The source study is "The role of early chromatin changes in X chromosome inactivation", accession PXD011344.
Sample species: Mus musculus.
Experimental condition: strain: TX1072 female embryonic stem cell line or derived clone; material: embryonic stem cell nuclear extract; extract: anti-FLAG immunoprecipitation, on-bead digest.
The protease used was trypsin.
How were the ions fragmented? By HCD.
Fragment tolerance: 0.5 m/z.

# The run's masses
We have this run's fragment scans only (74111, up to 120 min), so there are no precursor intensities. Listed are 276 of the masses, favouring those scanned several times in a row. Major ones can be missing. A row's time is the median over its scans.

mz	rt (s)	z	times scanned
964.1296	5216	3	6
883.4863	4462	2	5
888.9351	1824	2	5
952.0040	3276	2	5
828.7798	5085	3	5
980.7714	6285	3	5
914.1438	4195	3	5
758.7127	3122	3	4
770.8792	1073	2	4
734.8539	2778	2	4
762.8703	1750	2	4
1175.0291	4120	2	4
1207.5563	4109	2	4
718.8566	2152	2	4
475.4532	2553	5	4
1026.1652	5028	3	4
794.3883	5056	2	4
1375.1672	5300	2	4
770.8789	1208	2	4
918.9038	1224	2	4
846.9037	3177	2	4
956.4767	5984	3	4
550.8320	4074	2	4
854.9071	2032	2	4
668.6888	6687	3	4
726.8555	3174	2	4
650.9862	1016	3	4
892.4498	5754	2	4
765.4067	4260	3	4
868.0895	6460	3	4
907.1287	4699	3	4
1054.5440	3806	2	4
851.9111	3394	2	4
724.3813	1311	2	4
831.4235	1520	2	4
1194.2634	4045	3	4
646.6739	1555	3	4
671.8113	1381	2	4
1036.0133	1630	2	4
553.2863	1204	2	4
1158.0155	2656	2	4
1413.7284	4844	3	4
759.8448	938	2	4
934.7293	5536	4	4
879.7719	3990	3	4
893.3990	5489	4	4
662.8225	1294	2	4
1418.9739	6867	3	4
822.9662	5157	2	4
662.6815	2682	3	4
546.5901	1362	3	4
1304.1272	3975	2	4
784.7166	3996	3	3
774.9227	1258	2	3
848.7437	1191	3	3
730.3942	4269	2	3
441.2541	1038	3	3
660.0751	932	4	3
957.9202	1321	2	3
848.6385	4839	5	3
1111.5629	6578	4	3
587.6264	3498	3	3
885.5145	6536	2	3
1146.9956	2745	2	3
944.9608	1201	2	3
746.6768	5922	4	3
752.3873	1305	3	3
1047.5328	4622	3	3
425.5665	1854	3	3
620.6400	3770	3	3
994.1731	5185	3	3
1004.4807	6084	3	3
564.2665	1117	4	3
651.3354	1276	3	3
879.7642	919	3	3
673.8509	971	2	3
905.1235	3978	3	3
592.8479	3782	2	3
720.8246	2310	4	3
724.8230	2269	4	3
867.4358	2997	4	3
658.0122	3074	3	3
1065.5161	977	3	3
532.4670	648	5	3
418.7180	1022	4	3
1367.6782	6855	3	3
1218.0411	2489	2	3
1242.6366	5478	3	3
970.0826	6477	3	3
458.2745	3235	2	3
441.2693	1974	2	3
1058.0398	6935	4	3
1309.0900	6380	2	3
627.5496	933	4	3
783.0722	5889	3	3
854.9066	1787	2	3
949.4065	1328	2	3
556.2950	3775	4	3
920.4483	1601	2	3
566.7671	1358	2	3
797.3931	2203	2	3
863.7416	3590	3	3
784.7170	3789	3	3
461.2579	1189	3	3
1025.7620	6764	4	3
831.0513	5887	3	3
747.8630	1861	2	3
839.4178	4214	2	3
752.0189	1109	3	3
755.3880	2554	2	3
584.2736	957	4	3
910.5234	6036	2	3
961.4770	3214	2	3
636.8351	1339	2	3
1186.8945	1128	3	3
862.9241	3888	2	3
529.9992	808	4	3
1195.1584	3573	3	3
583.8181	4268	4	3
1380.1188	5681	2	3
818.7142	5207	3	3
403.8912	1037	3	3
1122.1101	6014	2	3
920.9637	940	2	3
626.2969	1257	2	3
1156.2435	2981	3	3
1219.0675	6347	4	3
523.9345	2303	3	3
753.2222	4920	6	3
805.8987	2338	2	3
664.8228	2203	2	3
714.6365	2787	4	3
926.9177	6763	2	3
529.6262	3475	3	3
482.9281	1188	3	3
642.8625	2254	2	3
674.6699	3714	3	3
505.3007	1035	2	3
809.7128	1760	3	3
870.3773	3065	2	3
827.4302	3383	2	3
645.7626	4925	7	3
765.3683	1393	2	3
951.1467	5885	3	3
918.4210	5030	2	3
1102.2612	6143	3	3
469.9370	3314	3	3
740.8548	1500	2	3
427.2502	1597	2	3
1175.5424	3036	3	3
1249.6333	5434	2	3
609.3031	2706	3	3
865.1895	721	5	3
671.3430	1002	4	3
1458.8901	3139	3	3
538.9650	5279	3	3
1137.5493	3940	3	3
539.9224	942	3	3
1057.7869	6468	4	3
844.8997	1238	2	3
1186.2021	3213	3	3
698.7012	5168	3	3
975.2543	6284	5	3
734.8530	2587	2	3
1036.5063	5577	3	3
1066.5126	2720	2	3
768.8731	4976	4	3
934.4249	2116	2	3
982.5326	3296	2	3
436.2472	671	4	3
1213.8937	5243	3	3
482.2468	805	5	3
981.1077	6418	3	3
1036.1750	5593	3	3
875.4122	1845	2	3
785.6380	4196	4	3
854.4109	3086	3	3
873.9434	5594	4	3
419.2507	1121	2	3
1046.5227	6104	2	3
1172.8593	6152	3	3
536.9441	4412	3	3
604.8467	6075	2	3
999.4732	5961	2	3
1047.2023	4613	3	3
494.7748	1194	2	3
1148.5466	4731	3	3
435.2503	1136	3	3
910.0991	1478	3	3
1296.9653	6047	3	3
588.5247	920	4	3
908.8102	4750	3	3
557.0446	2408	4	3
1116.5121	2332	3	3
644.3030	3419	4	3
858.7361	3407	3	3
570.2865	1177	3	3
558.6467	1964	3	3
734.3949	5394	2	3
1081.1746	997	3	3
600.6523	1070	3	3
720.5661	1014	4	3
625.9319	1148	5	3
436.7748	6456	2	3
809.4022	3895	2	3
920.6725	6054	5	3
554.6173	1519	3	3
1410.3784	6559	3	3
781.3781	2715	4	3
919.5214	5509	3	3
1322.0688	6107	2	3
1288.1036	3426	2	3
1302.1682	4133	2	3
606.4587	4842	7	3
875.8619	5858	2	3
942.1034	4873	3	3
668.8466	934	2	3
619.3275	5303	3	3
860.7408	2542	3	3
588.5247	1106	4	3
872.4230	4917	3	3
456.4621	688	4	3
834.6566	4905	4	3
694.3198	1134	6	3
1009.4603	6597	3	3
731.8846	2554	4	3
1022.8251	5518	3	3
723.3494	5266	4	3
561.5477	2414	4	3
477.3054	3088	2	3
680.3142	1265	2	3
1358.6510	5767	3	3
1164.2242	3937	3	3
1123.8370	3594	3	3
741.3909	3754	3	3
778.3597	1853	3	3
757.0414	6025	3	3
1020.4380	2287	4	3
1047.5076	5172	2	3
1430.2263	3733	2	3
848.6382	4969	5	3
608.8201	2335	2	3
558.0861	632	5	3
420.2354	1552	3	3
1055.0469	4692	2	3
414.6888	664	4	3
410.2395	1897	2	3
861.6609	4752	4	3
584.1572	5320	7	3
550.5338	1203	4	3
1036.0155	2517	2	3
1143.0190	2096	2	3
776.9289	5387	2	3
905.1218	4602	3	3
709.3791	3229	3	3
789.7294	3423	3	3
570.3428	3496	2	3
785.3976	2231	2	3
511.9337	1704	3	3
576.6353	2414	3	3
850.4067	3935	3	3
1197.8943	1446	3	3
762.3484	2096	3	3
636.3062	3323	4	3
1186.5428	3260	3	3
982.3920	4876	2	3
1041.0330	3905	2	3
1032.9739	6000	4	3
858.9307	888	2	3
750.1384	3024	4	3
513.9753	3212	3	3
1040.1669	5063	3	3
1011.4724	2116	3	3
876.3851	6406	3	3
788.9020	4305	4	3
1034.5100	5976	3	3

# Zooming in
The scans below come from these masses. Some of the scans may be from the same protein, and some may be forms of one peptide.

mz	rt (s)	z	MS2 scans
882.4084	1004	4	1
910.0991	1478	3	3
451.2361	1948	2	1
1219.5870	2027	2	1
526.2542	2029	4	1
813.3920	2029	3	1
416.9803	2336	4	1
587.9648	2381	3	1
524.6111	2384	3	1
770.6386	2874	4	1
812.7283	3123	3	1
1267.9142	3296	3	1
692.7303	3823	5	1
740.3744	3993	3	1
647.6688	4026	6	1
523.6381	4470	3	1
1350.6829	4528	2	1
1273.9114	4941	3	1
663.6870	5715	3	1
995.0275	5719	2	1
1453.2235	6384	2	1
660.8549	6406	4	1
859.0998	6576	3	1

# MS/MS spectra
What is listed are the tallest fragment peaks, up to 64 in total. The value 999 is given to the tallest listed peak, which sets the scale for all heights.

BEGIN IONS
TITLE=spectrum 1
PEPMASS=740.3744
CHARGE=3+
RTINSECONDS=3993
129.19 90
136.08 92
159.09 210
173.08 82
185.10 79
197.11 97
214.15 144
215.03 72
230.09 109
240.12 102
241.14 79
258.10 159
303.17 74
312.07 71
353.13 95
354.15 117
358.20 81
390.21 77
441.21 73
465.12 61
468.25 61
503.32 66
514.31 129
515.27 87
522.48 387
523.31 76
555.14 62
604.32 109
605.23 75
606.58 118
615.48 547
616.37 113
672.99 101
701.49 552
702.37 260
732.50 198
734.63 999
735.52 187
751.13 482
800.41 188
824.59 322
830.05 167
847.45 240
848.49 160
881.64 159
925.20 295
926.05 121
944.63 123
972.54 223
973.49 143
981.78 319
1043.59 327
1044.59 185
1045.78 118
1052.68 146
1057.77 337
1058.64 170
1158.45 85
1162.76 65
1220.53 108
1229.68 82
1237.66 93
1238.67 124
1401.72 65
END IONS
Peak labels: 303.17 y2 | 390.21 y3 | 503.32 y4 | 604.32 y5 | 732.50 y6 | 847.45 y7 | 1043.59 y9 | 522.48 y9^2+ | 1229.68 y10 | 615.48 y10^2+ | 672.99 y11^2+ | 1401.72 y12 | 701.49 y12^2+ | 468.25 y12^3+ | 751.13 y13^2+ | 824.59 y14^2+ | 881.64 y15^2+ | 925.20 y16^2+ | 981.78 y17^2+ | 258.10 b2 | 606.58 y10-H2O^2+ | 240.12 b2-H2O | 353.13 b3-H2O | 354.15 b3-NH3 | 441.21 b4-NH3 | 555.14 b5-NH3 | 800.41 b7-H2O | 1158.45 b10-H2O | 230.09 a2 | 972.54 y17-H2O^2+ or b9-H2O | 734.63 p-H2O^3+ | 159.09 W immonium | 848.49 y7 13C | 1044.59 y9 13C
Suggested sequence: QELSNFVGDWPVDKTISQR
Certainty: 99%
Competing matches: n/a
From: NEDD4-binding protein 2-like 2 (N4bp2, F8VQG7)

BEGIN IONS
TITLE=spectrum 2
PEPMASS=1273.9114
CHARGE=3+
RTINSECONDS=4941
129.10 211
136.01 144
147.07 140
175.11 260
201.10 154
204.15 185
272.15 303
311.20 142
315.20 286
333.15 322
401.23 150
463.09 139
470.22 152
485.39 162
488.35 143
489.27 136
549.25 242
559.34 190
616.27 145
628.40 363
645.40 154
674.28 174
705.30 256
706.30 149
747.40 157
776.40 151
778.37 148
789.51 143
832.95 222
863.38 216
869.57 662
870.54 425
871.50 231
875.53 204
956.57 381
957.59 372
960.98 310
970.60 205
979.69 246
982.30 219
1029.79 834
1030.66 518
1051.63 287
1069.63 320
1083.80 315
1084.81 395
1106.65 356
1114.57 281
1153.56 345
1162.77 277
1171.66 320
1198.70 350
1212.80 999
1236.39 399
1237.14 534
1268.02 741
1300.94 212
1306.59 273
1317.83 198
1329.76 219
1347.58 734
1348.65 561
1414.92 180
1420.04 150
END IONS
Peak labels: 147.07 y1 | 204.15 y2 | 549.25 y5 | 705.30 y7 | 776.40 y8 | 863.38 y9 | 1106.65 y11 | 1347.58 y14 | 674.28 y14^2+ | 1114.57 b18^2+ | 1236.39 b20^2+ | 129.10 y1-H2O | 201.10 b2-H2O | 315.20 y3-H2O or b3-H2O | 333.15 y3 or b3 | 982.30 y19^2+ or b8 | 706.30 y7 13C | 1348.65 y14 13C
Suggested sequence: FANMEEFINEDKQEMEKNLMPGSGWSAGVSEEGK as its M+1 isotope
Certainty: 70%
Competing matches: FANMEEFINEDKQEMEKN(+0.98)LMPGSGWSAGVSEEGK (confidence 10%); FAN(+0.98)MEEFINEDKQEMEKNLMPGSGWSAGVSEEGK (confidence 5%); none of these (confidence 15%)
From: NEDD4-binding protein 2-like 2 (N4bp2, F8VQG7)

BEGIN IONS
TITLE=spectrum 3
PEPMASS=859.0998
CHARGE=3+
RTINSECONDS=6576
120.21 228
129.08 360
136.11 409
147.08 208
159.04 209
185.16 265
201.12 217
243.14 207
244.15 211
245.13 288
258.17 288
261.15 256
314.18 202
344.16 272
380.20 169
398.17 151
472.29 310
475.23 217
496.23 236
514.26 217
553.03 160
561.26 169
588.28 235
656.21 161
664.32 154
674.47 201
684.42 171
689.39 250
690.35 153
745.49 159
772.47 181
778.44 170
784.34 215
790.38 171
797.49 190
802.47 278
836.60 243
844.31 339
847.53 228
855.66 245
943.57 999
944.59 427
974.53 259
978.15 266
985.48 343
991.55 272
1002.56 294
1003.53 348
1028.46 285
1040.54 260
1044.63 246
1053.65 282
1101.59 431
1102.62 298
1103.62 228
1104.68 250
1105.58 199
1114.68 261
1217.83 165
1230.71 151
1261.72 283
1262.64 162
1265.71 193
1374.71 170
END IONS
Peak labels: 147.08 y1 | 561.26 y5 | 674.47 y6 | 943.57 y9 | 472.29 y9^2+ | 1044.63 y10 | 1101.59 y11 | 588.28 b5 | 844.31 b7 | 991.55 b8 | 1104.68 b9 | 129.08 y1-H2O | 243.14 y2-NH3 | 772.47 y7-NH3 | 514.26 b4-NH3 | 120.21 F immonium | 159.04 W immonium | 944.59 y9 13C | 1102.62 y11 13C | 1105.58 b9 13C
Suggested sequence: QWSEGQQFLLEQGTPGDILGMLK
Certainty: 99%
Competing matches: n/a
From: Protein AF-10 (Mllt10, O54826)

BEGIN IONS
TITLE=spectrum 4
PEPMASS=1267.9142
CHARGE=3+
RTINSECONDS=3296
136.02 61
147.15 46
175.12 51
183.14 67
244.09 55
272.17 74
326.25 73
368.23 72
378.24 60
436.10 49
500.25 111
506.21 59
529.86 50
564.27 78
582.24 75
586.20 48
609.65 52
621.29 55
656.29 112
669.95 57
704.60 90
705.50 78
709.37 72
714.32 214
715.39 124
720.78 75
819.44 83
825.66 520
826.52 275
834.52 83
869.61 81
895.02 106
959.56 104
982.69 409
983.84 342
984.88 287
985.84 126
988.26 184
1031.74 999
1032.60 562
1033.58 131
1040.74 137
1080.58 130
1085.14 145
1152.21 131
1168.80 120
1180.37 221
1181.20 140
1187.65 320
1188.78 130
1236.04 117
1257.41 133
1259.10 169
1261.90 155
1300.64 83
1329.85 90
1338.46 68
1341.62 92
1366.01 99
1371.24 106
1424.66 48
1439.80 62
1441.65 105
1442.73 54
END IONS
Peak labels: 147.15 y1 | 378.24 y4 | 506.21 y5 | 621.29 y6 | 1338.46 y12 | 669.95 y12^2+ | 1439.80 y13 | 825.66 y15^2+ | 988.26 y18^2+ | 656.29 b6 | 819.44 b7 | 1424.66 b14 | 834.52 b16^2+ | 1031.74 y19^2+ or b29^3+ | 1080.58 y10 or b10 | 136.02 Y immonium
Suggested sequence: RGDVLDYSSSGVSTNEASPLDPITEEDEKSDQSGSK as its M+2 isotope
Certainty: 85%
Competing matches: none of these (confidence 15%)
From: Kinase D-interacting substrate of 220 kDa (Kidins220, E9Q9B7)

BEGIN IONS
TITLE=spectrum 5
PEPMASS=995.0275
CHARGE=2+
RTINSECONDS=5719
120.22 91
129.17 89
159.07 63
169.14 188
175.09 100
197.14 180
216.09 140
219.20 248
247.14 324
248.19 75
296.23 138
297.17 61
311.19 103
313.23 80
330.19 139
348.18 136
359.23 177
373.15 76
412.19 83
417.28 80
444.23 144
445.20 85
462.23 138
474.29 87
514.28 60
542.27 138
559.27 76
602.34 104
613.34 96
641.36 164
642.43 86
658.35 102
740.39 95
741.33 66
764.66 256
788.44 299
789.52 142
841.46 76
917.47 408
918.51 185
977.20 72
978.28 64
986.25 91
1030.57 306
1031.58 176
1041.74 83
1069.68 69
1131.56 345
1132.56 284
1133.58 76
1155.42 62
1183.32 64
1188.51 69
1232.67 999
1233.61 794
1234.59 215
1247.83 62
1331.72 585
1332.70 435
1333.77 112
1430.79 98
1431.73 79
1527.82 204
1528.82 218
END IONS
Peak labels: 175.09 y1 | 359.23 y3 | 474.29 y4 | 602.34 y5 | 788.44 y6 | 917.47 y7 | 1030.57 y8 | 1131.56 y9 | 1232.67 y10 | 1331.72 y11 | 1430.79 y12 | 1527.82 y13 | 764.66 y13^2+ | 247.14 b2 | 348.18 b3 | 462.23 b4 | 559.27 b5 | 658.35 b6 | 330.19 b3-H2O | 444.23 b4-H2O | 542.27 b5-NH3 | 641.36 b6-NH3 | 740.39 b7-NH3 | 841.46 b8-NH3 | 219.20 a2 | 986.25 p-H2O^2+ | 120.22 F immonium | 159.07 W immonium | 642.43 b6-NH3 13C | 789.52 y6 13C | 918.51 y7 13C | 1031.58 y8 13C | 1132.56 y9 13C | 1233.61 y10 13C | 1332.70 y11 13C | 1431.73 y12 13C | 1528.82 y13 13C
Suggested sequence: VFTNPVVTTLEWQDALR
Certainty: 99%
Competing matches: n/a
From: Tastin (Troap, B7ZNG4)

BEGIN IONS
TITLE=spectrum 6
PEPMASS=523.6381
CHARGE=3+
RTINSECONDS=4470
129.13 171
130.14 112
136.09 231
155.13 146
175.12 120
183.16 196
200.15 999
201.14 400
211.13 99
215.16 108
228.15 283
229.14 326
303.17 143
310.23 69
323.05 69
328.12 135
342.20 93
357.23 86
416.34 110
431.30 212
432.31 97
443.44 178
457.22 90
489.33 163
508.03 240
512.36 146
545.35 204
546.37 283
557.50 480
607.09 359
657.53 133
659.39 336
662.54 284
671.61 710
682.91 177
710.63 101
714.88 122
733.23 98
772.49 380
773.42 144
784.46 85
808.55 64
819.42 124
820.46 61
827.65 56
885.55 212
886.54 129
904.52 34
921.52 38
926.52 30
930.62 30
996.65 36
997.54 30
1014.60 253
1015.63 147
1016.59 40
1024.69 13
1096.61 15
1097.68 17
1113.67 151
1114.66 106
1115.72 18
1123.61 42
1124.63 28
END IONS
Peak labels: 175.12 y1 | 303.17 y3 | 431.30 y4 | 546.37 y5 | 659.39 y6 | 772.49 y7 | 885.55 y8 | 443.44 y8^2+ | 1014.60 y9 | 508.03 y9^2+ | 1113.67 y10 | 557.50 y10^2+ | 607.09 y11^2+ | 671.61 y12^2+ | 228.15 b2 | 357.23 b3 | 512.36 b9^2+ | 996.65 y9-H2O | 211.13 b2-NH3 | 200.15 a2 | 662.54 b12^2+ or y12-H2O^2+ | 773.42 y7 13C | 886.54 y8 13C | 1015.63 y9 13C | 1114.66 y10 13C
Suggested sequence: NIEVVELLLDKGAR
Certainty: 99%
Competing matches: n/a
From: Kinase D-interacting substrate of 220 kDa (Kidins220, E9Q9B7)

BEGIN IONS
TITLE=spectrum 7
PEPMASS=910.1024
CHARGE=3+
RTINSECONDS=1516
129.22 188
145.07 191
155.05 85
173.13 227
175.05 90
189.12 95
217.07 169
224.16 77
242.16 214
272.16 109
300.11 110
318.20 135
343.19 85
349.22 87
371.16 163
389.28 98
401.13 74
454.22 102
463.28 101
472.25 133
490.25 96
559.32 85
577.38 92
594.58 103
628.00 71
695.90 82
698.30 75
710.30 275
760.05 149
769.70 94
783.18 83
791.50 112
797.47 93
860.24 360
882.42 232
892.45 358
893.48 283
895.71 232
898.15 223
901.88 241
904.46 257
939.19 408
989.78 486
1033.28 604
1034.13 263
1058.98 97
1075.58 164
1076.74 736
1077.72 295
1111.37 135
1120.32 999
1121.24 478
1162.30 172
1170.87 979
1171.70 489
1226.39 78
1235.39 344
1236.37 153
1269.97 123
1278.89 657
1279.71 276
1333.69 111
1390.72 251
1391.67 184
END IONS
Peak labels: 349.22 y3 | 175.05 y3^2+ | 463.28 y4 | 791.50 y7 | 1333.69 y12 | 1390.72 y13 | 695.90 y13^2+ | 760.05 y14^2+ | 860.24 y16^2+ | 895.71 y17^2+ | 939.19 y18^2+ | 989.78 y19^2+ | 1033.28 y20^2+ | 1076.74 y21^2+ | 1120.32 y22^2+ | 1170.87 y23^2+ | 1235.39 y24^2+ | 1278.89 y25^2+ | 173.13 b2 | 389.28 b4 | 490.25 b5 | 577.38 b6 | 698.30 b15^2+ | 797.47 b17^2+ | 129.22 y1-H2O | 155.05 b2-H2O | 242.16 b3-H2O | 371.16 b4-H2O | 472.25 b5-H2O | 145.07 a2 | 559.32 y5-NH3 or b6-H2O | 904.46 p-H2O^3+ | 1391.67 y13 13C
Suggested sequence: ATSETSSSTSASLKGPTSQESQLNAMK
Certainty: 99%
Competing matches: n/a
From: Integrator complex subunit 12 (Ints12, Q9D168)

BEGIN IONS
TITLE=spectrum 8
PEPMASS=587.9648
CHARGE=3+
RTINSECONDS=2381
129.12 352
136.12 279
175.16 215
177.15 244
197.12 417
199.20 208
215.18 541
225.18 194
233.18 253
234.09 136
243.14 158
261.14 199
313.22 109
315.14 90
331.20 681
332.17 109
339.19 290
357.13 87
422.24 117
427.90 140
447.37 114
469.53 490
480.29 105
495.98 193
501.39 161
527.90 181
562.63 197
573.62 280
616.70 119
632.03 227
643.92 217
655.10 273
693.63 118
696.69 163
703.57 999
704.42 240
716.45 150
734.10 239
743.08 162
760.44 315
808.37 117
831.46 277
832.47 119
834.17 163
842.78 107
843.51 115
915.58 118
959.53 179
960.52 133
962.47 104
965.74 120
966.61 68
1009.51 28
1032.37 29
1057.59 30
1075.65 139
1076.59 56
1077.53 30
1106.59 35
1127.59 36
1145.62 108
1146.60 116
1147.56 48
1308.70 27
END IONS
Peak labels: 331.20 y3 | 501.39 y5 | 831.46 y9 | 959.53 y10 | 480.29 y10^2+ | 1145.62 y11 | 573.62 y11^2+ | 1308.70 y12 | 655.10 y12^2+ | 703.57 y13^2+ | 469.53 y13^3+ | 760.44 y14^2+ | 243.14 b2 | 357.13 b3 | 129.12 y1-H2O | 313.22 y3-H2O | 1127.59 y11-H2O | 225.18 b2-H2O | 339.19 b3-H2O | 215.18 a2 | 716.45 y8 or b13^2+ | 136.12 Y immonium | 832.47 y9 13C | 960.52 y10 13C
Suggested sequence: ELNPYWKDGGTGLPSK
Certainty: 99%
Competing matches: n/a
From: CWF19-like protein 2 (Cwf19l2, Q8BG79)

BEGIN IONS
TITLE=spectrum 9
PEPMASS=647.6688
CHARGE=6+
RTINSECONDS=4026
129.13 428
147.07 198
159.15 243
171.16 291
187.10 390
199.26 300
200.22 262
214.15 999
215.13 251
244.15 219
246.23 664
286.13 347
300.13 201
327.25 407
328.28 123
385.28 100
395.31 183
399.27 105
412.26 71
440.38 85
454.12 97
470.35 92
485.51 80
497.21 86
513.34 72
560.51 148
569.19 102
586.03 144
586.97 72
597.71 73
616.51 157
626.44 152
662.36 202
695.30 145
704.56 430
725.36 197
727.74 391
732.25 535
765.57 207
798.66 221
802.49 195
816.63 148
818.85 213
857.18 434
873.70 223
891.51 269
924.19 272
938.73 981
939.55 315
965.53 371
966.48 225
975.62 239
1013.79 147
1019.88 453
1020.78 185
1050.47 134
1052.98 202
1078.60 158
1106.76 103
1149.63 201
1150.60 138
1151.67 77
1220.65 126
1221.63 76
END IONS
Peak labels: 147.07 y1 | 246.23 y2 | 802.49 y7 | 965.53 y8 | 1078.60 y9 | 1149.63 y10 | 1220.65 y11 | 873.70 y16^2+ | 924.19 y17^2+ | 662.36 y18^3+ | 1106.76 y20^2+ | 857.18 y23^3+ | 938.73 y26^3+ | 1019.88 y28^3+ | 214.15 b2 | 327.25 b3 | 440.38 b4 | 497.21 b5 | 626.44 b6 | 725.36 b7 | 891.51 b17^2+ | 129.13 y1-H2O | 412.26 a4 | 966.48 y8 13C | 1150.60 y10 13C | 1221.63 y11 13C
Suggested sequence: VNIIGEVVDQGSTDLKIDHTGFSPHAAIYSTRPDVK as its M+1 isotope
Certainty: 40%
Competing matches: VNIIGEVVDQ(+0.98)GSTDLKIDHTGFSPHAAIYSTRPDVK (confidence 30%); none of these (confidence 30%)
From: Gamma-adducin (Add3, Q9QYB5), if the peptide is right

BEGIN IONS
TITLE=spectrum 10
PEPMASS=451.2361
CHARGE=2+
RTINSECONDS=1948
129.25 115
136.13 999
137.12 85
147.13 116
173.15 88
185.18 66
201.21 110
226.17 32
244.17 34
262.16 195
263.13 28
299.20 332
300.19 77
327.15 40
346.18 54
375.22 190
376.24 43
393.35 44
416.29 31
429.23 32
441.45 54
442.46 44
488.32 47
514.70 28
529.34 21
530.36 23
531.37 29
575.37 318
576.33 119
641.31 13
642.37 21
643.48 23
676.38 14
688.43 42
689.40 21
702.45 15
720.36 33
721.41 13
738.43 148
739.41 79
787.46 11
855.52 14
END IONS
Peak labels: 147.13 y1 | 262.16 y2 | 375.22 y3 | 488.32 y4 | 575.37 y5 | 738.43 y6 | 327.15 b2 | 129.25 y1-H2O | 244.17 y2-H2O | 720.36 y6-H2O | 299.20 a2 | 376.24 y3 13C | 576.33 y5 13C | 739.41 y6 13C
Suggested sequence: YYSILDK
Certainty: 99%
Competing matches: n/a
From: Rho GTPase activating protein 42 (Arhgap42, A0A1L1SSL0)

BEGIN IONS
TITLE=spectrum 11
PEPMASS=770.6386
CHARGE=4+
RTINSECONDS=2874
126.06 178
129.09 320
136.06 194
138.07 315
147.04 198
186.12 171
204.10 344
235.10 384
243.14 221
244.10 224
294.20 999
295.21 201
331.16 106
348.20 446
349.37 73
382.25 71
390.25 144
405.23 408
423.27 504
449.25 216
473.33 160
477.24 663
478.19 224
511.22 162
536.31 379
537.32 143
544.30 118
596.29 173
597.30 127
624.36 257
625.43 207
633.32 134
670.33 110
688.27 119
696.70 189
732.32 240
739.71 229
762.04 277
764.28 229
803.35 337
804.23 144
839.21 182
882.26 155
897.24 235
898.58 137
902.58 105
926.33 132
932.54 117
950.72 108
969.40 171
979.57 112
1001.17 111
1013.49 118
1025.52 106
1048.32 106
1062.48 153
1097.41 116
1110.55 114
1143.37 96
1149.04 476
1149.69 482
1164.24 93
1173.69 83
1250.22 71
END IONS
Peak labels: 147.04 y1 | 244.10 y2 | 405.23 y7^2+ | 979.57 y9 | 803.35 y18^2+ | 882.26 y20^2+ | 969.40 y22^2+ | 1048.32 y24^2+ | 897.24 b12 | 129.09 y1-H2O | 764.28 b20-H2O^2+ | 696.70 y15^2+ or y6 | 136.06 Y immonium
Suggested sequence: SGGGGCGGGGSYSASSSSAAAAAAAAGAAVLPVKKPK as its M+1 isotope
Certainty: 90%
Competing matches: n/a
From: Polycomb protein Suz12 (Suz12, Q80U70)

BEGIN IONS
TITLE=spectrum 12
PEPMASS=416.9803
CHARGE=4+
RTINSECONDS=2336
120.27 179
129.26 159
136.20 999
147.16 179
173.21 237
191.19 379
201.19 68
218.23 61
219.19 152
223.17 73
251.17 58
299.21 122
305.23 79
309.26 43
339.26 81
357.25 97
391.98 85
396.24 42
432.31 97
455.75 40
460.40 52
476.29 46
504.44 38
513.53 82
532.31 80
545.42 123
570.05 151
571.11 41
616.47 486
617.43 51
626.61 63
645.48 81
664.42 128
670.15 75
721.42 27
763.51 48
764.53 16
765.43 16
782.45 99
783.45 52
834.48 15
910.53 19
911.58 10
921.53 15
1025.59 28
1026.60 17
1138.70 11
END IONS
Compared with scan 10, the neutral mass is about 763.43 Da heavier. Recurring here: scan 10's y1. Moved by the same mass: scan 10's y2 to 1025.59 (y9 here), y3 to 1138.70 (y10 here).
Peak labels: 147.16 y1 | 218.23 y2 | 305.23 y3 | 532.31 y5 | 645.48 y6 | 782.45 y7 | 391.98 y7^2+ | 910.53 y8 | 455.75 y8^2+ | 1025.59 y9 | 513.53 y9^2+ | 1138.70 y10 | 570.05 y10^2+ | 626.61 y11^2+ | 670.15 y12^2+ | 201.19 y2-NH3 | 504.44 y9-H2O^2+ | 309.26 b2-H2O | 396.24 b3-H2O | 299.21 a2 | 136.20 Y immonium | 783.45 y7 13C | 911.58 y8 13C | 1026.60 y9 13C
Suggested sequence: YYSILDKHLNLSAK
Certainty: 99%
Competing matches: n/a
From: Rho GTPase activating protein 42 (Arhgap42, A0A1L1SSL0)

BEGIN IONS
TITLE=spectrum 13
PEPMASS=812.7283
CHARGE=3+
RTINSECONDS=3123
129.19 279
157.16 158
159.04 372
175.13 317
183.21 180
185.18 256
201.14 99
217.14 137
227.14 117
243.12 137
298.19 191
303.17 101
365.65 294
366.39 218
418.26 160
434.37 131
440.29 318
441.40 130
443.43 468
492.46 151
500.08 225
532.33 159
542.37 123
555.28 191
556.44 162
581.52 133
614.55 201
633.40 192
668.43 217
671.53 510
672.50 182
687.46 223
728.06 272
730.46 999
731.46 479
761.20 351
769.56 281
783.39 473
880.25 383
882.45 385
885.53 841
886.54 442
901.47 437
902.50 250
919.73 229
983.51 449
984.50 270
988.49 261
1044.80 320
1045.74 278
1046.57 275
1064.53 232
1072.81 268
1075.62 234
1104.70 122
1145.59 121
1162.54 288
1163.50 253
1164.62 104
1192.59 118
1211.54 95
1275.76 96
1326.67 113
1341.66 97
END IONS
Peak labels: 175.13 y1 | 418.26 y4 | 532.33 y5 | 633.40 y6 | 901.47 y9 | 988.49 y10 | 1075.62 y11 | 1162.54 y12 | 1275.76 y13 | 185.18 b2 | 298.19 b3 | 1064.53 b11 | 581.52 b12^2+ | 157.16 a2 or y1-H2O | 730.46 y7 or y15^2+ | 1163.50 y12 13C
Suggested sequence: LALEGGYSEGSPLSSSGNPTNGSVR
Certainty: 99%
Competing matches: n/a
From: NEDD4-binding protein 2-like 2 (N4bp2, F8VQG7)

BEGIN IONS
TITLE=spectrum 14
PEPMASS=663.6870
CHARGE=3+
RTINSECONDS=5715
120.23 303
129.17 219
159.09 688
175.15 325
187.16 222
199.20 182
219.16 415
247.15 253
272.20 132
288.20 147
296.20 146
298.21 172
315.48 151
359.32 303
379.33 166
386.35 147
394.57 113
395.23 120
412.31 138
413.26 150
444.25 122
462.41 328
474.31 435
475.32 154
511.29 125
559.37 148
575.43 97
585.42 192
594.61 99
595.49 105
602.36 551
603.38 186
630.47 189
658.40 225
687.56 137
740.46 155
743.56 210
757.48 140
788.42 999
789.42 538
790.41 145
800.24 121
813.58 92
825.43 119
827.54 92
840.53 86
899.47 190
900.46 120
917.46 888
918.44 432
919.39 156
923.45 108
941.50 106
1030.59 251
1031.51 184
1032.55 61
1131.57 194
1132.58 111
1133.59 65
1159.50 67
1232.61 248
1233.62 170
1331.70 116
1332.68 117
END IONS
Same neutral mass as scan 5, at another charge and at about the same time. Recurring here: scan 5's y4, y5, y6, y7, y8, y9, y10 and y11.
Peak labels: 175.15 y1 | 288.20 y2 | 359.32 y3 | 474.31 y4 | 602.36 y5 | 788.42 y6 | 917.46 y7 | 1030.59 y8 | 1131.57 y9 | 1232.61 y10 | 1331.70 y11 | 247.15 b2 | 462.41 b4 | 559.37 b5 | 658.40 b6 | 757.48 b7 | 444.25 b4-H2O | 740.46 b7-NH3 | 840.53 b8-H2O | 941.50 b9-H2O | 219.16 a2 | 120.23 F immonium | 159.09 W immonium | 475.32 y4 13C | 603.38 y5 13C | 789.42 y6 13C | 918.44 y7 13C | 1031.51 y8 13C | 1132.58 y9 13C | 1233.62 y10 13C | 1332.68 y11 13C
Suggested sequence: VFTNPVVTTLEWQDALR
Certainty: 99%
Competing matches: n/a
From: Tastin (Troap, B7ZNG4)

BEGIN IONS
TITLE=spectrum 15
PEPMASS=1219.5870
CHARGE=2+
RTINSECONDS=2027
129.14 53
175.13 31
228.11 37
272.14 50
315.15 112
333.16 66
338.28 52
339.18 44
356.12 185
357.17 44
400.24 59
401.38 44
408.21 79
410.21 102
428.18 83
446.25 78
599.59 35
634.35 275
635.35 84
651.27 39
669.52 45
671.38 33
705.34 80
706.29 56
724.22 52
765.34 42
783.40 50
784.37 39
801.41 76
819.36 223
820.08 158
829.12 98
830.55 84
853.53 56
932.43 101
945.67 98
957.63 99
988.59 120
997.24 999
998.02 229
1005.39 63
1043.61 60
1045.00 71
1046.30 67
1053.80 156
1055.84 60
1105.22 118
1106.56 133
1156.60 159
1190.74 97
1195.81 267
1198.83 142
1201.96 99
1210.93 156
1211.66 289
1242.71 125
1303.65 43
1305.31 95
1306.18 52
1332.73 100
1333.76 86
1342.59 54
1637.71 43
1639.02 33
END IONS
Peak labels: 408.21 y4 | 634.35 y6 | 705.34 y7 | 819.36 y8 | 932.43 y9 | 1342.59 y13 | 1637.71 y16 | 997.24 y20^2+ | 1053.80 y21^2+ | 175.13 b2 | 333.16 b4 | 446.25 b5 | 129.14 y1-H2O | 228.11 b3-H2O | 315.15 b4-H2O | 428.18 b5-H2O | 783.40 b9-H2O | 1303.65 b14-NH3 | 635.35 y6 13C
Suggested sequence: SSASLPGSNPPTSHSVLNAPESCAK
Certainty: 90%
Competing matches: n/a
From: NEDD4-binding protein 2-like 2 (N4bp2, F8VQG7)

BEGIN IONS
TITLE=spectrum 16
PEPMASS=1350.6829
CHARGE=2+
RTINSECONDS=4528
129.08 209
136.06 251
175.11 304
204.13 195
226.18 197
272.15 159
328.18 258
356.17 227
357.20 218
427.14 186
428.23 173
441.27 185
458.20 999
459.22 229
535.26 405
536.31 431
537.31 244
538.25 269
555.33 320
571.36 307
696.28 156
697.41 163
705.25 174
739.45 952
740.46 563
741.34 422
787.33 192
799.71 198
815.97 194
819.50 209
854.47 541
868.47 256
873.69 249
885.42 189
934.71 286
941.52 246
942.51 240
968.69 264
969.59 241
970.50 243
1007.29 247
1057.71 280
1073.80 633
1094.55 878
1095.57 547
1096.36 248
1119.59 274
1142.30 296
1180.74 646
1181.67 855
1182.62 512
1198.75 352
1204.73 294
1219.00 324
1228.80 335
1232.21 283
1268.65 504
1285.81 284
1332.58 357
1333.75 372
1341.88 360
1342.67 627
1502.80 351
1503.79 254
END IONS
Peak labels: 175.11 y1 | 458.20 y3 | 571.36 y4 | 739.45 y6 | 868.47 y7 | 1094.55 y9 | 1181.67 y10 | 1268.65 y11 | 1502.80 y13 | 1073.80 y19^2+ | 356.17 b3 | 427.14 b4 | 555.33 b5 | 854.47 b7 | 941.52 b8 | 1198.75 b11 | 441.27 y3-NH3 | 538.25 b5-NH3 | 328.18 a3 | 970.50 a9 | 1341.88 p-H2O^2+ | 459.22 y3 13C | 740.46 y6 13C | 1095.57 y9 13C | 1182.62 y10 13C | 1503.79 y13 13C
Suggested sequence: VQQAQWLSGLSPHSSPEEPALPWR
Certainty: 99%
Competing matches: n/a
From: Tastin (Troap, B7ZNG4)

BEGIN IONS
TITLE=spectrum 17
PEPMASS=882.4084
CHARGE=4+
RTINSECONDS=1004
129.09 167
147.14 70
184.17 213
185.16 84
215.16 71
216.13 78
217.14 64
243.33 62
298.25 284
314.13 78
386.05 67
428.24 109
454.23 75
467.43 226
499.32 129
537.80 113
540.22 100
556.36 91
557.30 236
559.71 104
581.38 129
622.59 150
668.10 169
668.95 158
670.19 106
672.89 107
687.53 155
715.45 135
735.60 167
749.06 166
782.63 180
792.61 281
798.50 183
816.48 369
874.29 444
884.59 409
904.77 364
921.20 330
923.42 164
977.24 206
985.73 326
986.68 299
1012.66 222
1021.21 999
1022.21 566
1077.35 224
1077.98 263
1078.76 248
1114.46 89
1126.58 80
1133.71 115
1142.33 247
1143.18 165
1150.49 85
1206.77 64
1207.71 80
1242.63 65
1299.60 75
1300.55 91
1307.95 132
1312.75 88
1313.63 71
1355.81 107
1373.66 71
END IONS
Peak labels: 147.14 y1 | 1126.58 y10 | 1312.75 y12 | 921.20 y17^2+ | 985.73 y18^2+ | 1021.21 y19^2+ | 1077.98 y20^2+ | 1142.33 y21^2+ | 1307.95 y24^2+ | 904.77 y25^3+ | 243.33 b2 | 428.24 b4 | 557.30 b5 | 715.45 b7 | 816.48 b8 | 1114.46 b11 | 622.59 b12^2+ | 129.09 y1-H2O | 386.05 y3-H2O | 1012.66 y19-H2O^2+ | 1133.71 y21-H2O^2+ | 540.22 b5-NH3 | 798.50 b8-H2O | 215.16 a2 | 1313.63 y12 13C
Suggested sequence: LEKGESATPSNEEIAEEQNGTAN(+0.98)GFSETNSKEK
Certainty: 40%
Competing matches: LEKGESATPSNEEIAEEQNGTANGFSETNSKEK as its M+1 isotope (confidence 25%); LEKGESATPSNEEIAEEQN(+0.98)GTANGFSETNSKEK (confidence 15%); LEKGESATPSNEEIAEEQNGTANGFSETN(+0.98)SKEK (confidence 10%)
From: Polycomb protein Suz12 (Suz12, Q80U70)

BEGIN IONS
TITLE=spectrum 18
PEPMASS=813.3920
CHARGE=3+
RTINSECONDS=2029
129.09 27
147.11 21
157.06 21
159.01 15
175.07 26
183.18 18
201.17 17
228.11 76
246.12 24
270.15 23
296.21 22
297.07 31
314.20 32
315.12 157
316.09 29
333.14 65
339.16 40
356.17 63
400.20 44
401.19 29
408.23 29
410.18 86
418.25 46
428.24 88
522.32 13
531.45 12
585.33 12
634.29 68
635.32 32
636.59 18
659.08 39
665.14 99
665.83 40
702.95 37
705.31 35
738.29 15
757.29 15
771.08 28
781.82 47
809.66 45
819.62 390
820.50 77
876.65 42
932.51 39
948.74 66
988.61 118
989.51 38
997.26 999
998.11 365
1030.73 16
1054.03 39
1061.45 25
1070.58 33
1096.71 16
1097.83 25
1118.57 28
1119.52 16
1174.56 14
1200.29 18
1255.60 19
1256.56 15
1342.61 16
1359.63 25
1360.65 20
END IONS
Same neutral mass as scan 15, in a different charge state and at about the same time. The peaks in common include scan 15's b2, b4, y4, y6, y7, y9, y13 and y20^2+.
Peak labels: 408.23 y4 | 634.29 y6 | 705.31 y7 | 410.18 y8^2+ | 932.51 y9 | 1118.57 y11 | 1255.60 y12 | 1342.61 y13 | 771.08 y15^2+ | 876.65 y17^2+ | 948.74 y19^2+ | 997.26 y20^2+ | 665.14 y20^3+ | 702.95 y21^3+ | 175.07 b2 | 246.12 b3 | 333.14 b4 | 129.09 y1-H2O | 157.06 b2-H2O | 228.11 b3-H2O | 315.12 b4-H2O | 428.24 b5-H2O | 418.25 a5 | 819.62 y16^2+ or y8 | 635.32 y6 13C | 1119.52 y11 13C | 1256.56 y12 13C
Suggested sequence: SSASLPGSNPPTSHSVLNAPESCAK
Certainty: 99%
Competing matches: n/a
From: NEDD4-binding protein 2-like 2 (N4bp2, F8VQG7)

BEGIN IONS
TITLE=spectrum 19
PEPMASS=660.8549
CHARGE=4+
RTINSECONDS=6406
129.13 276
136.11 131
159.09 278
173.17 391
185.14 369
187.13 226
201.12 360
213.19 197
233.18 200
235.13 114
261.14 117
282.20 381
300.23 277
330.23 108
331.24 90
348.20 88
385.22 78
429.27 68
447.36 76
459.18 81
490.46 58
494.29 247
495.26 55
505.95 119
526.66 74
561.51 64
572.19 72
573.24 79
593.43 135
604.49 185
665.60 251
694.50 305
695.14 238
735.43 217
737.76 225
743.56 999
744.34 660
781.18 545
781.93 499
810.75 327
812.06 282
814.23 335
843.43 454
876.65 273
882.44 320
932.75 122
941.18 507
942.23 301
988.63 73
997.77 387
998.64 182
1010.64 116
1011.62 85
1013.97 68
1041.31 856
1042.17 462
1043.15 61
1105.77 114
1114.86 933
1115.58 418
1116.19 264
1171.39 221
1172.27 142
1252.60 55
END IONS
Peak labels: 494.29 y4 | 593.43 y5 | 882.44 y8 | 1010.64 y9 | 505.95 y9^2+ | 1252.60 y11 | 812.06 y14^2+ | 876.65 y15^2+ | 941.18 y16^2+ | 997.77 y17^2+ | 665.60 y17^3+ | 1041.31 y18^2+ | 694.50 y18^3+ | 1114.86 y19^2+ | 743.56 y19^3+ | 1171.39 y20^2+ | 781.18 y20^3+ | 814.23 y21^3+ | 843.43 y22^3+ | 201.12 b2 | 300.23 b3 | 695.14 b12^2+ | 988.63 y17-H2O^2+ | 1105.77 y19-H2O^2+ | 282.20 b3-H2O | 173.17 a2 | 385.22 a4 | 136.11 Y immonium | 495.26 y4 13C | 1011.62 y9 13C
Suggested sequence: ISVIFSLEELKEIEKDCAVYVGR
Certainty: 99%
Competing matches: n/a
From: Gamma-tubulin complex component 6 (Tubgcp6, G5E8P0)

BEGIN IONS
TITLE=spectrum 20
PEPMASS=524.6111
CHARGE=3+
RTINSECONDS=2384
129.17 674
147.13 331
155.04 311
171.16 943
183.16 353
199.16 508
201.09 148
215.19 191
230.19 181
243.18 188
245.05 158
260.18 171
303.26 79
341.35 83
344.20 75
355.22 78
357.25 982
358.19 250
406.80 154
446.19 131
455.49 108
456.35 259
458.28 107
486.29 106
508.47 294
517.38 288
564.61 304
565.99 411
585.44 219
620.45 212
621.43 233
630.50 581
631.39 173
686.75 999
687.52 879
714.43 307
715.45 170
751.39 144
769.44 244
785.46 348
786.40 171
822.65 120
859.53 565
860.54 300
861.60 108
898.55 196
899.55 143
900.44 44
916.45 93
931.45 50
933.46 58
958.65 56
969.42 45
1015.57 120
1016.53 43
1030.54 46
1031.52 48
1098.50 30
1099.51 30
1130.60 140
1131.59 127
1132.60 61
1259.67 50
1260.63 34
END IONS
Peak labels: 147.13 y1 | 260.18 y2 | 357.25 y3 | 456.35 y4 | 585.44 y5 | 714.43 y6 | 785.46 y7 | 898.55 y8 | 564.61 y10^2+ | 686.75 y12^2+ | 458.28 y12^3+ | 201.09 b2 | 129.17 y1-H2O | 243.18 y2-NH3 | 183.16 b2-H2O | 769.44 b7-H2O | 969.42 b9-H2O | 1098.50 b10-H2O | 358.19 y3 13C | 715.45 y6 13C | 786.40 y7 13C | 899.55 y8 13C
Suggested sequence: EADETKLAEEVPLK
Certainty: 99%
Competing matches: n/a
From: Insulin-like growth factor 2 mRNA-binding protein 2 (Igf2bp2, Q5SF07)

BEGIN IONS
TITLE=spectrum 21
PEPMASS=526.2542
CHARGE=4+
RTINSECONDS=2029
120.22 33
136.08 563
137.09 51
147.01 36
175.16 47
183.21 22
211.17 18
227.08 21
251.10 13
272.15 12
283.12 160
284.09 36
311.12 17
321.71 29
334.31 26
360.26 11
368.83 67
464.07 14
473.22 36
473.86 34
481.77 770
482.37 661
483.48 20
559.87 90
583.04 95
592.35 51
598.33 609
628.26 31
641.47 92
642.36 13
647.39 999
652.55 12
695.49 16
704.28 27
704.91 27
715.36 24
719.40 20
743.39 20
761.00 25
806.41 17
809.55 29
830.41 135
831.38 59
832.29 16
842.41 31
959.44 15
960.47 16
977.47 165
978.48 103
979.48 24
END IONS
Peak labels: 175.16 y1 | 368.83 y5^2+ | 481.77 y7^2+ | 583.04 y9^2+ | 647.39 y10^2+ | 704.28 y11^2+ | 761.00 y12^2+ | 559.87 y13^3+ | 598.33 y14^3+ | 809.55 b6 | 719.40 y5-NH3 | 283.12 a2 | 641.47 y15-NH3^3+ or y15-H2O^3+ | 830.41 y13-NH3^2+ or y13-H2O^2+ | 120.22 F immonium | 136.08 Y immonium
Suggested sequence: YFDRINESDPEYLRER
Certainty: 99%
Competing matches: n/a
From: Gamma-adducin (Add3, Q9QYB5)

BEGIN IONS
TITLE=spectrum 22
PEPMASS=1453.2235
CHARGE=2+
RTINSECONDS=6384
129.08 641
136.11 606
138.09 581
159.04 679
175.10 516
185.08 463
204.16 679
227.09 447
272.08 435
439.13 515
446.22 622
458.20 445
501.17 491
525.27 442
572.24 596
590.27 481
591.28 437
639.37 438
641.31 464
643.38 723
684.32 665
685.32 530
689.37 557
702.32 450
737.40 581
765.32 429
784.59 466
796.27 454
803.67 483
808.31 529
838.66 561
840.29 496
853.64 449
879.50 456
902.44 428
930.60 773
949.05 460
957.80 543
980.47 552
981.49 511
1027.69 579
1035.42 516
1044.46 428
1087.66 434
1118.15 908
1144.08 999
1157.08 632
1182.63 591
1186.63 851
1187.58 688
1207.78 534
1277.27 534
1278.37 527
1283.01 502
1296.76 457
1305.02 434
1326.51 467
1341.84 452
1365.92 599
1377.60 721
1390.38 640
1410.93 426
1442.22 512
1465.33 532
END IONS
Peak labels: no ion series assigned
Suggested sequence: not identified

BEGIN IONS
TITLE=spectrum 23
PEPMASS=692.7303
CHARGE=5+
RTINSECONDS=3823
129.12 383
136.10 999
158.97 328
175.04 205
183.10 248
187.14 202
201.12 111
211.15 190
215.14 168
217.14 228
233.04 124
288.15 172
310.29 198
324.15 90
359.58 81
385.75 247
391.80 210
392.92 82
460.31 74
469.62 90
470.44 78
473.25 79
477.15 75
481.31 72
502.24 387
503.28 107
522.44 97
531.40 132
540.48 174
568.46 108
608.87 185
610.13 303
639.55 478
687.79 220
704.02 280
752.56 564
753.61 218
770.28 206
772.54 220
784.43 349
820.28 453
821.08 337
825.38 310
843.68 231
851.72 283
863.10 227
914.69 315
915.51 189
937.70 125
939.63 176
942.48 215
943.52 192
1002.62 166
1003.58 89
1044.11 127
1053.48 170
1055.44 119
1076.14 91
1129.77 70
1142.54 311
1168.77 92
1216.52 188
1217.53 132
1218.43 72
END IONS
Peak labels: 175.04 y1 | 288.15 y2 | 531.40 y4 | 942.48 y7 | 540.48 y8^2+ | 1216.52 y9 | 608.87 y9^2+ | 1168.77 y17^2+ | 233.04 a2 | 136.10 Y immonium | 158.97 W immonium | 1217.53 y9 13C
Suggested sequence: YPIEHGIVTNWDDM(+15.99)EKIWHHTFYNELR
Certainty: 40%
Competing matches: none of these (confidence 60%)
From: Actin, cytoplasmic 1 (Actb, P60710) (or a close relative), if the peptide is right

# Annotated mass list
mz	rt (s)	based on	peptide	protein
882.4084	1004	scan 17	LEKGESATPSNEEIAEEQNGTAN(+0.98)GFSETNSKEK (modification uncertain)	Suz12
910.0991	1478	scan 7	ATSETSSSTSASLKGPTSQESQLNAMK	Ints12
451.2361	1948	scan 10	YYSILDK	Arhgap42
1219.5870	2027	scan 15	SSASLPGSNPPTSHSVLNAPESCAK	N4bp2
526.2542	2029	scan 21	YFDRINESDPEYLRER	Add3
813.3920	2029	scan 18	SSASLPGSNPPTSHSVLNAPESCAK	N4bp2
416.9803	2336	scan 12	YYSILDKHLNLSAK	Arhgap42
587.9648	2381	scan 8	ELNPYWKDGGTGLPSK	Cwf19l2
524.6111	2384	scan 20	EADETKLAEEVPLK	Igf2bp2
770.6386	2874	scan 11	SGGGGCGGGGSYSASSSSAAAAAAAAGAAVLPVKKPK as its M+1 isotope	Suz12
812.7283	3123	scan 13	LALEGGYSEGSPLSSSGNPTNGSVR	N4bp2
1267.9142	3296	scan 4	RGDVLDYSSSGVSTNEASPLDPITEEDEKSDQSGSK as its M+2 isotope	Kidins220
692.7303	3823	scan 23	YPIEHGIVTNWDDM(+15.99)EKIWHHTFYNELR (only a guess)	Actb (or a close relative), if the peptide is right
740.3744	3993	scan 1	QELSNFVGDWPVDKTISQR	N4bp2
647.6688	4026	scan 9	VNIIGEVVDQGSTDLKIDHTGFSPHAAIYSTRPDVK as its M+1 isotope (only a guess)	Add3, if the peptide is right
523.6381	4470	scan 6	NIEVVELLLDKGAR	Kidins220
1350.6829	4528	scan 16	VQQAQWLSGLSPHSSPEEPALPWR	Troap
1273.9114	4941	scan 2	FANMEEFINEDKQEMEKNLMPGSGWSAGVSEEGK as its M+1 isotope (uncertain)	N4bp2
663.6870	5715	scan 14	VFTNPVVTTLEWQDALR	Troap
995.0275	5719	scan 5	VFTNPVVTTLEWQDALR	Troap
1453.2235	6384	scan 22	unlabelled	-
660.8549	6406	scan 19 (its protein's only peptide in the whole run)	ISVIFSLEELKEIEKDCAVYVGR	Tubgcp6 (rests on one peptide)
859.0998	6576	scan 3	QWSEGQQFLLEQGTPGDILGMLK	Mllt10

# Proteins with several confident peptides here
- Scans 1, 2, 13, 15 and 18: 4 peptides of NEDD4-binding protein 2-like 2 (N4bp2, F8VQG7). These scans cover residues 126-175, 701-719 and 1236-1269 of its 1678 residues.
- Scans 4 and 6: 2 peptides of Kinase D-interacting substrate of 220 kDa (Kidins220, E9Q9B7). These scans cover residues 347-360 and 1477-1512 of its 1793 residues.
- Scans 5, 14 and 16: 2 peptides of Tastin (Troap, B7ZNG4). These scans cover residues 328-351 and 638-654 of its 668 residues.
- Scans 10 and 12: 2 peptides of Rho GTPase activating protein 42 (Arhgap42, A0A1L1SSL0). These scans cover residues 141-154 of its 180 residues.
- Scans 11 and 17: 2 peptides of Polycomb protein Suz12 (Suz12, Q80U70). These scans cover residues 41-77 and 690-722 of its 741 residues.